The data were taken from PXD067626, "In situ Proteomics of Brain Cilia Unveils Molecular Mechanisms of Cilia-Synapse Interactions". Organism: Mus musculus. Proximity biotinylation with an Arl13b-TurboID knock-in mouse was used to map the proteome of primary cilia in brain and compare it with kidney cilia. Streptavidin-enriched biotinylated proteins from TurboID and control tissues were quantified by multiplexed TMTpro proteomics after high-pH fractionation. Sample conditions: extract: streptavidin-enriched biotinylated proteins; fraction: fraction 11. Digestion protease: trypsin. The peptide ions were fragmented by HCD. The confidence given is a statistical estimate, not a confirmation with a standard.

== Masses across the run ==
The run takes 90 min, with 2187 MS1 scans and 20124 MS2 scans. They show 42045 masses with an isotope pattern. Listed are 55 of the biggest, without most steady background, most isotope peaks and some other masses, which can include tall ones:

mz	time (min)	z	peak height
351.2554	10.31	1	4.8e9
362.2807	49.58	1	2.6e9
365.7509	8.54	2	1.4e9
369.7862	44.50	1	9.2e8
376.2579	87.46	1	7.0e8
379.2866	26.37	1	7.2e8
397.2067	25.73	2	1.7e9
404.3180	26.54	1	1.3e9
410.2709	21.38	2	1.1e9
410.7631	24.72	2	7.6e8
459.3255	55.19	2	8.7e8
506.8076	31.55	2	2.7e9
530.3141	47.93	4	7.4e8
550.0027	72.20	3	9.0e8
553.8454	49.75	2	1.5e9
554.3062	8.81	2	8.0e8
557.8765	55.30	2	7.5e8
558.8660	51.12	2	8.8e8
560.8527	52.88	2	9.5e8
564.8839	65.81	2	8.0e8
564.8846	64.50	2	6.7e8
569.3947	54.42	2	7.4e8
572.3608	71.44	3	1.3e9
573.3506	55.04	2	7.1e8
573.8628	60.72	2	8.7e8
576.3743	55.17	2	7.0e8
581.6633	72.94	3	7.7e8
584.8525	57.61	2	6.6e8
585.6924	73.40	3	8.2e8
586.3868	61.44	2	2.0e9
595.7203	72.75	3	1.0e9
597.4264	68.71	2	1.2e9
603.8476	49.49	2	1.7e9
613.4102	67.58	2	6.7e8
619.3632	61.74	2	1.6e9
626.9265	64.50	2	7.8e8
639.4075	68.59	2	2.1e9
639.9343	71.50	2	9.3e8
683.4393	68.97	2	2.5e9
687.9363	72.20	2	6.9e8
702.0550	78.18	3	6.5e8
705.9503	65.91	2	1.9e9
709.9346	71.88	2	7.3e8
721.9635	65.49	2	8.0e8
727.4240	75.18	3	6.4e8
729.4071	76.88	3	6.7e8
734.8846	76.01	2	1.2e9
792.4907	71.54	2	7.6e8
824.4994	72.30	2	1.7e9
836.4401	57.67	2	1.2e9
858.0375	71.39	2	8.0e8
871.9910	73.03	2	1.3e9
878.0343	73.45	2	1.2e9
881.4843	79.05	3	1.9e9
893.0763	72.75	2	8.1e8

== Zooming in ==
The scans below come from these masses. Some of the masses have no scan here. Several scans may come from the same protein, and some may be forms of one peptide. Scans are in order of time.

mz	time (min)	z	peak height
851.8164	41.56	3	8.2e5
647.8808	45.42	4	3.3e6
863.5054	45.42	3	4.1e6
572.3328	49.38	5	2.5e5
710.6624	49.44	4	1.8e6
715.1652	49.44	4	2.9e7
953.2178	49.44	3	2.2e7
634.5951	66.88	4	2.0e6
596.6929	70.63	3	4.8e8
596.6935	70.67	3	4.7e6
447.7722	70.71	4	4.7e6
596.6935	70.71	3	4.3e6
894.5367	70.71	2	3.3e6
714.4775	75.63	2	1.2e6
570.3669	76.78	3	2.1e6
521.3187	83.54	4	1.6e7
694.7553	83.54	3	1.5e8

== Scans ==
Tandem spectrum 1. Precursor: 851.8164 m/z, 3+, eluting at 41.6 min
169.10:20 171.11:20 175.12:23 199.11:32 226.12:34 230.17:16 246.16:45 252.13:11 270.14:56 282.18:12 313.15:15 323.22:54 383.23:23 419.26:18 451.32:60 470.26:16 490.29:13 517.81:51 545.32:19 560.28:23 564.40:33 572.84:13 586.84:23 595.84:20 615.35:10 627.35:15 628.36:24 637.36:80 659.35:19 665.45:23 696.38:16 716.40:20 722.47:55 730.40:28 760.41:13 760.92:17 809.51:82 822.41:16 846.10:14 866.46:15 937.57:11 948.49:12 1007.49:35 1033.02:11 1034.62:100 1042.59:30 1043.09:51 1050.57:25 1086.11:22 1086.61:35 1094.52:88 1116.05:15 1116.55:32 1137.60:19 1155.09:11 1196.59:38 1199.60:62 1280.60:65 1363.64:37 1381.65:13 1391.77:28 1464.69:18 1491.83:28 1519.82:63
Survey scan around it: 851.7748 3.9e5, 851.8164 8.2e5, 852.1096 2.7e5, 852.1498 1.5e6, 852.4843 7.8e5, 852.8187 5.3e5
Assignments:
mz,ion
1034.62,y7
809.51,y5
637.36,y9-NH3++
1519.82,b14
451.32,y1
270.14,b3
722.47,y4
517.81,y7++
1043.09,y16++ 13C
1086.61,y17++ 13C
226.12,int PQ
564.40,y2
199.11,b2
1042.59,y16++
1491.83,a14
1391.77,b13
665.45,y3
383.23,b4
1086.11,y17++
169.10,int PA
171.11,a2
760.92,b14++ 13C
470.26,b5
313.15,int SPQ
760.41,b14++
282.18,int PAL
252.13,b3-H2O
937.57,y6
ID: TPALSPQRPLTTQQPQSGTLK[TMTpro], 0.99
Protein: Synapsin-2 (Syn2, Q64332)

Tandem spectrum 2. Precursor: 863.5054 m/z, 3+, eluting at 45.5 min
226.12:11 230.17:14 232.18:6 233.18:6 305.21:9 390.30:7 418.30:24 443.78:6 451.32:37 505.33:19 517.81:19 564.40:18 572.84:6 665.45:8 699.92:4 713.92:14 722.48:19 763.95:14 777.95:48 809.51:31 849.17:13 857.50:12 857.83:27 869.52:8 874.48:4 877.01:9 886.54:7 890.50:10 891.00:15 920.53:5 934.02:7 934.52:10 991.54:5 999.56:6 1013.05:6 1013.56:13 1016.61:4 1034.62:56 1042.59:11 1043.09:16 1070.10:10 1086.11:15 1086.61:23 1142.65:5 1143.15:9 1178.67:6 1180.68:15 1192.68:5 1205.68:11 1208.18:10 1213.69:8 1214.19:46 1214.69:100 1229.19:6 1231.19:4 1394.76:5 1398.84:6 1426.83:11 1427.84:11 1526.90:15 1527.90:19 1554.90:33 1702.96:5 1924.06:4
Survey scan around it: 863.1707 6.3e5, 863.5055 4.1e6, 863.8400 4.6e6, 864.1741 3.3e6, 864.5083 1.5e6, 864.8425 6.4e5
Compared with scan 1, the neutral mass is about 35.07 Da heavier. Recurring here: scan 1's y2, y3, y4, y5, y7, y7++, y16++ and y17++. Moved by the same mass, divided by the ion's charge: that scan's b4 to 418.30 (b1 here), b5 to 505.33 (b2 here), b13 to 1426.83 (b10 here), b14 to 1554.90 (b11 here), b14++ to 777.95 (b11++ here).
Assignments:
mz,ion
1034.62,y7
777.95,b11++
451.32,y1
1554.90,b11
809.51,y5
857.83,precursor-NH3+++
418.30,b1
1086.61,y17++ 13C
517.81,y7++
505.33,b2
722.48,y4
1527.90,a11 13C
564.40,y2
1043.09,y16++ 13C
1086.11,y17++
1526.90,a11
891.00,b13++ 13C
713.92,b10++
1013.56,b16++ 13C
857.50,precursor-H2O+++
226.12,int PQ
1427.84,b10 13C
1426.83,b10
1042.59,y16++
934.52,b14++ 13C
890.50,b13++
305.21,cleaved tag
869.52,b5-NH3
665.45,y3
934.02,b14++
390.30,a1
886.54,b5
1398.84,a10
1013.05,b16++
572.84,y8-H2O++
443.78,b5++
1702.96,y13
920.53,y6-NH3
1924.06,b15
1016.61,y7-H2O
ID: [TMTpro]-LSPQRPLTTQQPQSGTLK[TMTpro], 0.99
Protein: Synapsin-2 (Syn2, Q64332)

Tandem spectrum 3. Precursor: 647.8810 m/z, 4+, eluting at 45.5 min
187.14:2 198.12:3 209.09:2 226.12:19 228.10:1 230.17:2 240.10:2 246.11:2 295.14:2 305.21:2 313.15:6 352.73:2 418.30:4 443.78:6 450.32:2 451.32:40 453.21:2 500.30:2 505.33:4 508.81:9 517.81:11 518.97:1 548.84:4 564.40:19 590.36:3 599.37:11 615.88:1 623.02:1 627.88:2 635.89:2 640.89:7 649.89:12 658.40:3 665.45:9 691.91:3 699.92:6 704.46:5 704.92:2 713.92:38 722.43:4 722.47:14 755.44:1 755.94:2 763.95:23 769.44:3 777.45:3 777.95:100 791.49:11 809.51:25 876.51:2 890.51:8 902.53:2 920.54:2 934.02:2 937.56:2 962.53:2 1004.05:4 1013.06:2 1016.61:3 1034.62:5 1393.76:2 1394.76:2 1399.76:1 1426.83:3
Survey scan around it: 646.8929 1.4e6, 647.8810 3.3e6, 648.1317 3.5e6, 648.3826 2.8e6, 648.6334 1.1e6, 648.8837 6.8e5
Same neutral mass as scan 2, at another charge and at about the same time. Recurring here: that scan's b16++, y1, y2, y3, y4, y5, y7 and y7++.
Assignments:
mz,ion
777.95,b11++
451.32,y1
713.92,b10++
809.51,y5
564.40,y2
226.12,int PQ
722.47,y4
649.89,b9++
599.37,b8++
791.49,y5-H2O
517.81,y7++
508.81,y7-H2O++
665.45,y3
890.51,b13++
640.89,b9-H2O++
313.15,int SPQ
443.78,b5++
704.46,y4-H2O
1034.62,y7
548.84,b7++
505.33,b2
418.30,b1
1004.05,b16-H2O++
198.12,int PQ-CO
769.44,b11-NH3++
1016.61,y7-H2O
590.36,b8-H2O++
1426.83,b10
920.54,y6-NH3
934.02,b14++
352.73,y4-H2O++
704.92,b10-H2O++
246.11,int SGT
1013.06,b16++
305.21,cleaved tag
962.53,b15++
937.56,y6
295.14,int SPQ-H2O
228.10,int SGT-H2O
ID: [TMTpro]-LSPQRPLTTQQPQSGTLK[TMTpro], 0.99
Protein: Synapsin-2 (Syn2, Q64332)

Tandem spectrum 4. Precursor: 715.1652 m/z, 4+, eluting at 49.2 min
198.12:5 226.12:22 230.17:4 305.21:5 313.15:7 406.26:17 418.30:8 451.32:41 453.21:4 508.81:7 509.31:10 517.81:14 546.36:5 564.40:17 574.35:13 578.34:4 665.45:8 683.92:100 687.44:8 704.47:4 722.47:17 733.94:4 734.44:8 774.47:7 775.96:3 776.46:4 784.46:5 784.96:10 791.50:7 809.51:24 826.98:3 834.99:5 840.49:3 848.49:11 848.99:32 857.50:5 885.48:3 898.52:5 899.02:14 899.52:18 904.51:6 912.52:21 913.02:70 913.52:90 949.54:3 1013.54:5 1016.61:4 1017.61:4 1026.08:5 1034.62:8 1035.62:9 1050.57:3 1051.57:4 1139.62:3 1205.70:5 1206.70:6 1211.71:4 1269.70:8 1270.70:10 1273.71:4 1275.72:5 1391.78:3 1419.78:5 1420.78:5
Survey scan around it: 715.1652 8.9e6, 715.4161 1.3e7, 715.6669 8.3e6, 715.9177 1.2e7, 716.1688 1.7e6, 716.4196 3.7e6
Compared with scan 1, the neutral mass is about 304.20 Da heavier. Recurring here: that scan's y1, y2, y3, y4, y5, y7 and y7++. Moved by the same mass, divided by the ion's charge: that scan's b3 to 574.35, b4 to 687.44, b5 to 774.47, b14++ to 912.52.
Assignments:
mz,ion
451.32,y1
809.51,y5
912.52,b14++
722.47,y4
406.26,b1
564.40,y2
517.81,y7++
574.35,b3
848.49,b13++
1035.62,y7 13C
665.45,y3
687.44,b4
1034.62,y7
791.50,y5-H2O
774.47,b5
313.15,int SPQ
508.81,y7-H2O++
784.46,b12++
546.36,a3
305.21,cleaved tag
1273.71,y9-NH3
704.47,y4-H2O
578.34,b8++
1017.61,y7-H2O 13C
1016.61,y7-H2O
733.94,b11++
1391.78,y10
ID: [TMTpro]-TPALSPQRPLTTQQPQSGTLK[TMTpro], 0.99
Protein: Synapsin-2 (Syn2, Q64332)

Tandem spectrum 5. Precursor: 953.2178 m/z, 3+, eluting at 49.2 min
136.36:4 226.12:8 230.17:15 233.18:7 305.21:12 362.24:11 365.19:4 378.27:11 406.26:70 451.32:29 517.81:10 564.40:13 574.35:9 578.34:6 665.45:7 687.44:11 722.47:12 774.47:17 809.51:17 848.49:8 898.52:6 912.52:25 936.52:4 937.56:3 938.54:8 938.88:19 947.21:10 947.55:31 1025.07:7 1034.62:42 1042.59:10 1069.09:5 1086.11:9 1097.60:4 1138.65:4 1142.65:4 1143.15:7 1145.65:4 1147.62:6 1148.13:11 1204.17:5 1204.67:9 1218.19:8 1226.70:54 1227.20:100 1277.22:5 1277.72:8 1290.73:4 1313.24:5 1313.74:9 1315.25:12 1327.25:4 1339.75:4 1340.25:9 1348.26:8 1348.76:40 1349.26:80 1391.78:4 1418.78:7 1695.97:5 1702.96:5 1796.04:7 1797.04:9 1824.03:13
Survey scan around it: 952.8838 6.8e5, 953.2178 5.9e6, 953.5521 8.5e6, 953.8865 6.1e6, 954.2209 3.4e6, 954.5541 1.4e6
The same neutral mass as scan 4, at another charge and at about the same time. The peaks in common include scan 4's y1, y2, y3, y4, y5, y7, y7++ and y10.
Assignments:
mz,ion
1227.20,y20++ 13C
406.26,b1
1226.70,y20++
1034.62,y7
947.55,precursor-NH3+++
451.32,y1
912.52,b14++
774.47,b5
809.51,y5
1824.03,b14
564.40,y2
305.21,cleaved tag
722.47,y4
687.44,b4
378.27,a1
1148.13,b19++ 13C
947.21,precursor-H2O+++
1042.59,y16++
517.81,y7++
1086.11,y17++
574.35,b3
1204.67,b20++ 13C
1797.04,a14 13C
226.12,int PQ
1218.19,y20-NH3++
848.49,b13++
1025.07,b16++
1796.04,a14
1143.15,y18++ 13C
665.45,y3
1147.62,b19++
578.34,b8++
1702.96,y13
1204.17,b20++
1695.97,b13
1145.65,y8-NH3
1290.73,y9
1142.65,y18++
1391.78,y10
1138.65,b8-NH3
937.56,y6
ID: [TMTpro]-TPALSPQRPLTTQQPQSGTLK[TMTpro], 0.99
Protein: Synapsin-2 (Syn2, Q64332)

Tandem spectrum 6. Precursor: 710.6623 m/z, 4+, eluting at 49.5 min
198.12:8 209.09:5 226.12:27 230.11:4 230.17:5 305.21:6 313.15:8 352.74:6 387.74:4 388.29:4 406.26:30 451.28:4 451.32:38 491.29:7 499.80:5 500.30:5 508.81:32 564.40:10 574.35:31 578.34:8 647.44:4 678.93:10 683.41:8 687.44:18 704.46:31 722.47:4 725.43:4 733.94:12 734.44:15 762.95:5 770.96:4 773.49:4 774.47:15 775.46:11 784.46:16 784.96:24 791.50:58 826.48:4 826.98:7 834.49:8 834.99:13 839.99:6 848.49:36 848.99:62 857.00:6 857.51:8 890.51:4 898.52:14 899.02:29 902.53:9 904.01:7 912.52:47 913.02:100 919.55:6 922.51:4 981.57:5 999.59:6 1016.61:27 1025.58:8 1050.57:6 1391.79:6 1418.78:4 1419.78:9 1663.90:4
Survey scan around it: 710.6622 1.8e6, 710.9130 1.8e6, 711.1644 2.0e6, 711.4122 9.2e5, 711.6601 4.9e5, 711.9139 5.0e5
Against scan 5, the neutral mass is about 18.01 Da lighter. Shared peaks include that scan's b3, b4, b5, b8++, b13++, b14++, y1 and y2. Moved by the same mass: that scan's y3 to 647.44, y4 to 704.46, y5 to 791.50, y6 to 919.55, y7 to 1016.61.
Assignments:
mz,ion
913.02,b14++ 13C
848.99,b13++ 13C
791.50,y5
912.52,b14++
451.32,y1
848.49,b13++
508.81,y7++
574.35,b3
704.46,y4
406.26,b1
226.12,int PQ
1016.61,y7
784.96,b12++ 13C
687.44,b4
784.46,b12++
734.44,b11++ 13C
774.47,b5
733.94,b11++
775.46,b12-H2O++
564.40,y2
902.53,y6-NH3
578.34,b8++
313.15,int SPQ
683.41,b10++
198.12,int PQ-CO
904.01,b14-NH3++
999.59,b7
352.74,y4++
919.55,y6
305.21,cleaved tag
500.30,y7-NH3++
499.80,y7-H2O++
981.57,b7-H2O
773.49,y5-H2O
387.74,y5-NH3++
647.44,y3
230.11,int TQ
451.28,y6-H2O++
ID: [TMTpro]-TPALSPQRPLTTQQPQSGT[Dehydrated]LK[TMTpro], 0.85; [TMTpro]-TPALSPQRPLTTQQPQS[Dehydrated]GTLK[TMTpro], 0.05
The doubt is over which residue is modified.
Protein: Synapsin-2 (Syn2, Q64332)

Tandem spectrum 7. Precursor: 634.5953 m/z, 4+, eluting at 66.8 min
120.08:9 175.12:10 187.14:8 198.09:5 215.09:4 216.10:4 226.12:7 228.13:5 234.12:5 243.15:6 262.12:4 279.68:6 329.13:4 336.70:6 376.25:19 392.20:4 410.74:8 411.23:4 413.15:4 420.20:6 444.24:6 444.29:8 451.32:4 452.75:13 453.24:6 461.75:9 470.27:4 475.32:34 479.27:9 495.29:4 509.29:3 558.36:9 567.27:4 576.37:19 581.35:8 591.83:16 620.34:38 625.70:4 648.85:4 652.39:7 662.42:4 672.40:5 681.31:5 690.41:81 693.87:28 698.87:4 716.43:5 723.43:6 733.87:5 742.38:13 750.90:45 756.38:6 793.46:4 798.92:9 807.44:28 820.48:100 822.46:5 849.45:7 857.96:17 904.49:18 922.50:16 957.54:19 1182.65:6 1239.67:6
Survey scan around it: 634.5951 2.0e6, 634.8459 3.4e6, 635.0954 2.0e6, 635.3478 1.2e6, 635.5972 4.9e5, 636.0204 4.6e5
Assignments:
mz,ion
820.48,y8
690.41,b4
750.90,y14++
620.34,y12++
475.32,b2
693.87,y13++
807.44,y15++
376.25,b1
576.37,b3
957.54,y9
904.49,b6-H2O
857.96,y16++
591.83,y11++
922.50,b6
742.38,y14-NH3++
175.12,y1
120.08,imm F
798.92,y15-NH3++
558.36,b3-H2O
479.27,y9++
410.74,y8++
581.35,y5
444.29,y4
652.39,y6
226.12,int PQ
849.45,b13-H2O++
723.43,y7
420.20,int GPQH
1239.67,y12
1182.65,y11
672.40,b4-H2O
228.13,int LN
198.09,int TN-H2O
234.12,int NF-CO
216.10,int TN
262.12,int NF
662.42,a4
ID: [TMTpro]-AVTNMTLNFGPQHPAAHGVLR, 0.99
Protein: NADH dehydrogenase [ubiquinone] iron-sulfur protein 2, mitochondrial (Ndufs2, Q91WD5)

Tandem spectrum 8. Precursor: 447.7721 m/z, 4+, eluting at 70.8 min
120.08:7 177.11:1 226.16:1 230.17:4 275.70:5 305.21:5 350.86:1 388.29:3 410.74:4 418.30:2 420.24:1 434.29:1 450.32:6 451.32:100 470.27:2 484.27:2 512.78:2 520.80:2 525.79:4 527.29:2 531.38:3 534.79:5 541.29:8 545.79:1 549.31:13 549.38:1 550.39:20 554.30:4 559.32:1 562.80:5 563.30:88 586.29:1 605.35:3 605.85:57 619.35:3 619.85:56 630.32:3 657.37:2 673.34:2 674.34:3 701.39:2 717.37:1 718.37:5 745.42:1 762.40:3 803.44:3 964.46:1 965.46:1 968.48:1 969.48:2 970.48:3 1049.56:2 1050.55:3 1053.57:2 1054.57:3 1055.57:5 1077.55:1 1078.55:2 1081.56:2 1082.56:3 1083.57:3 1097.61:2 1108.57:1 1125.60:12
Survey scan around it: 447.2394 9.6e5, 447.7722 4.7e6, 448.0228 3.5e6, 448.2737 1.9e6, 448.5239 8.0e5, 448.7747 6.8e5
Assignments:
mz,ion
451.32,y1
563.30,b7++
619.85,b8++
550.39,y2
1125.60,b7
120.08,imm F
305.21,cleaved tag
534.79,b6++
275.70,y2++
554.30,b7-H2O++
410.74,b4++
525.79,b6-H2O++
803.44,b4-NH3
484.27,b5++
1097.61,a7
559.32,b2-NH3
420.24,b1
434.29,y1-NH3
1108.57,b7-NH3
226.16,y1++
ID: [TMTpro]-DRPFFTGLVK[TMTpro], 0.99
Protein: a variant or close relative of Nucleoside diphosphate kinase B (Nme2, Q01768)

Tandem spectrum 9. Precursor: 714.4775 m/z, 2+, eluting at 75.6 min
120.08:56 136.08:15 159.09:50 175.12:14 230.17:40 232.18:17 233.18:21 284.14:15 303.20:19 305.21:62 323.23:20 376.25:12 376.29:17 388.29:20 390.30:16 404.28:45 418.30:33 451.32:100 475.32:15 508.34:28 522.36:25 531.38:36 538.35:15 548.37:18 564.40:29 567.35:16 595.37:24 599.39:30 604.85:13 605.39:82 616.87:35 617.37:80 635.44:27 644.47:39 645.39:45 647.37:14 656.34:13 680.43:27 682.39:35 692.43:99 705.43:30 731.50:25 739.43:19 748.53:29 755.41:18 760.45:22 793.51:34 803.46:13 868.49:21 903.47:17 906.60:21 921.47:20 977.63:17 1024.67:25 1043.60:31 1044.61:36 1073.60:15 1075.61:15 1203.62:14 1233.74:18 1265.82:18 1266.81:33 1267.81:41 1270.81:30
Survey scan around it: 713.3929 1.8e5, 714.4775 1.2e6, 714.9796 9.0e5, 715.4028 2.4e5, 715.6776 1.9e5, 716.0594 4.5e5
Assignments:
mz,ion
451.32,y1
305.21,cleaved tag
404.28,b1
793.51,b4
748.53,y4
635.44,y3
680.43,b3
731.50,y4-NH3
1024.67,y6
522.36,y2
906.60,b5
977.63,b6
376.29,a1
567.35,b2
136.08,imm Y
ID: [TMTpro]-VYIILAK[TMTpro], 0.75

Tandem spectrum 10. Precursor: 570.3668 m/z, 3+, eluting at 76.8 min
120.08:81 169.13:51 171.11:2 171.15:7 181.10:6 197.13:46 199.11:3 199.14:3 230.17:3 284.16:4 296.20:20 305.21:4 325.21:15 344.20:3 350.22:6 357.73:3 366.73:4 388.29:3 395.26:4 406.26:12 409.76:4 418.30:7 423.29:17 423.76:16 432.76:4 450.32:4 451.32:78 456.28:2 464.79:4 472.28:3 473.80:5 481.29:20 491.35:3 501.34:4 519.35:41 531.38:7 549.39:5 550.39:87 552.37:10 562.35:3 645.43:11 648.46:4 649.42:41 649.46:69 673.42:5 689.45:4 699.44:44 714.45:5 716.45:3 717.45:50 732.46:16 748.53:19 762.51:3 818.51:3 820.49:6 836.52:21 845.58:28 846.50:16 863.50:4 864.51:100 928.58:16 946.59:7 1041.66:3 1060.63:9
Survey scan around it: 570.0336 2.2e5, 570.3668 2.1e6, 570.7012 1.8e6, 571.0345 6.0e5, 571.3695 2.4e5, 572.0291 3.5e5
Assignments:
mz,ion
864.51,b5
550.39,y2
120.08,imm F
451.32,y1
649.46,y3
169.13,int PV-CO
717.45,b4
197.13,int PV
699.44,b4-H2O
519.35,b2
845.58,y5
836.52,a5
296.20,int PVV
748.53,y4
423.29,y5++
846.50,b5-H2O
406.26,b1
1060.63,b7
171.15,int VV-CO
181.10,int PT-H2O
305.21,cleaved tag
501.34,b2-H2O
689.45,a4
395.26,int PVVV
199.14,int VV
491.35,a2
344.20,int FPV
199.11,int PT
171.11,int PT-CO
ID: [TMTpro]-TLPTFPVVVK[TMTpro], 0.99
Protein: Synapsin-2 (Syn2, Q64332)

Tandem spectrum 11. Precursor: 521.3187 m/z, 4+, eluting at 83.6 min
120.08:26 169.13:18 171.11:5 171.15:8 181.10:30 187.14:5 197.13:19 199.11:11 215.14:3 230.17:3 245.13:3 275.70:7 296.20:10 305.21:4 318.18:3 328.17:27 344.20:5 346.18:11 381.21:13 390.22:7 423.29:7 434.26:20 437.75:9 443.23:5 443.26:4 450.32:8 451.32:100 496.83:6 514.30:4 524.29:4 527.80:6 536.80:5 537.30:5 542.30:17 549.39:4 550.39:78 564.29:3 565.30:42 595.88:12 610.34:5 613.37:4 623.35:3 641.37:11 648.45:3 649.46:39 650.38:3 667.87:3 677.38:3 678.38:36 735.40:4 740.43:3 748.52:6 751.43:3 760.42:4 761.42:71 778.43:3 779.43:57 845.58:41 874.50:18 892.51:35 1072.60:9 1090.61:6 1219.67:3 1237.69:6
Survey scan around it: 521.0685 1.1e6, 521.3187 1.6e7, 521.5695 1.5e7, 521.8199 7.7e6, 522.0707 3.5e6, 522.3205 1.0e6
Compared with scan 10, this peptide measures about 373.17 Da heavier. The peaks in common include scan 10's y1, y2, y3, y4, y5 and y5++. Moved by the same mass: scan 10's b1 to 779.43 (b4 here), b2 to 892.51 (b5 here), b4 to 1090.61 (b7 here), b5 to 1237.69 (b8 here).
Assignments:
mz,ion
451.32,y1
550.39,y2
761.42,b4-H2O
779.43,b4
565.30,b2
845.58,y5
649.46,y3
678.38,b3
892.51,b5
181.10,int PT-H2O
328.17,int PTF-H2O
120.08,imm F
434.26,b1
197.13,int PV
169.13,int PV-CO
874.50,b5-H2O
542.30,int PTFPV
595.88,y8++
346.18,int PTF
199.11,int PT
641.37,int PTFPVV
296.20,int PVV
1072.60,b7-H2O
275.70,y2++
423.29,y5++
496.83,y6++
748.52,y4
1090.61,b7
1237.69,b8
537.30,a2
344.20,int FPV
443.23,int PTFP
171.11,int PT-CO
187.14,int LT-CO
443.26,int FPVV
305.21,cleaved tag
245.13,int FP
1219.67,b8-H2O
650.38,a3
751.43,a4
215.14,int LT
ID: [TMTpro]-EMLTLPTFPVVVK[TMTpro], 0.99
Protein: Synapsin-2 (Syn2, Q64332)

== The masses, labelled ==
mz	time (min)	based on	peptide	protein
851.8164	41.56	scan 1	TPALSPQRPLTTQQPQSGTLK[TMTpro]	Syn2
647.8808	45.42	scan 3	[TMTpro]-LSPQRPLTTQQPQSGTLK[TMTpro]	Syn2
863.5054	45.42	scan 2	[TMTpro]-LSPQRPLTTQQPQSGTLK[TMTpro]	Syn2
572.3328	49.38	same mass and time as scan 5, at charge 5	[TMTpro]-TPALSPQRPLTTQQPQSGTLK[TMTpro]	Syn2
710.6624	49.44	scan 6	[TMTpro]-TPALSPQRPLTTQQPQSGT[Dehydrated]LK[TMTpro] (site uncertain)	Syn2
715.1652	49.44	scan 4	[TMTpro]-TPALSPQRPLTTQQPQSGTLK[TMTpro]	Syn2
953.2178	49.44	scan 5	[TMTpro]-TPALSPQRPLTTQQPQSGTLK[TMTpro]	Syn2
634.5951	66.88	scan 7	[TMTpro]-AVTNMTLNFGPQHPAAHGVLR	Ndufs2
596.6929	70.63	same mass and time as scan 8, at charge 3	[TMTpro]-DRPFFTGLVK[TMTpro]	a variant or close relative of Nme2
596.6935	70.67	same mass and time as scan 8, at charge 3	[TMTpro]-DRPFFTGLVK[TMTpro]	a variant or close relative of Nme2
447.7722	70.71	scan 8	[TMTpro]-DRPFFTGLVK[TMTpro]	a variant or close relative of Nme2
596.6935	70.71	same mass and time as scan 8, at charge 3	[TMTpro]-DRPFFTGLVK[TMTpro]	a variant or close relative of Nme2
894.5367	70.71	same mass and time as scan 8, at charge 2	[TMTpro]-DRPFFTGLVK[TMTpro]	a variant or close relative of Nme2
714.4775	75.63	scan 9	[TMTpro]-VYIILAK[TMTpro] (uncertain)	-
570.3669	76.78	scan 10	[TMTpro]-TLPTFPVVVK[TMTpro]	Syn2
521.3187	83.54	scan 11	[TMTpro]-EMLTLPTFPVVVK[TMTpro]	Syn2
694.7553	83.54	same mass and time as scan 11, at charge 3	[TMTpro]-EMLTLPTFPVVVK[TMTpro]	Syn2

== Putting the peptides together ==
- Scans 1, 2, 3, 4, 5, 6, 10 and 11: 4 peptides of Synapsin-2 (Syn2, Q64332). These scans cover residues 258-270 and 422-442 of its 586 residues.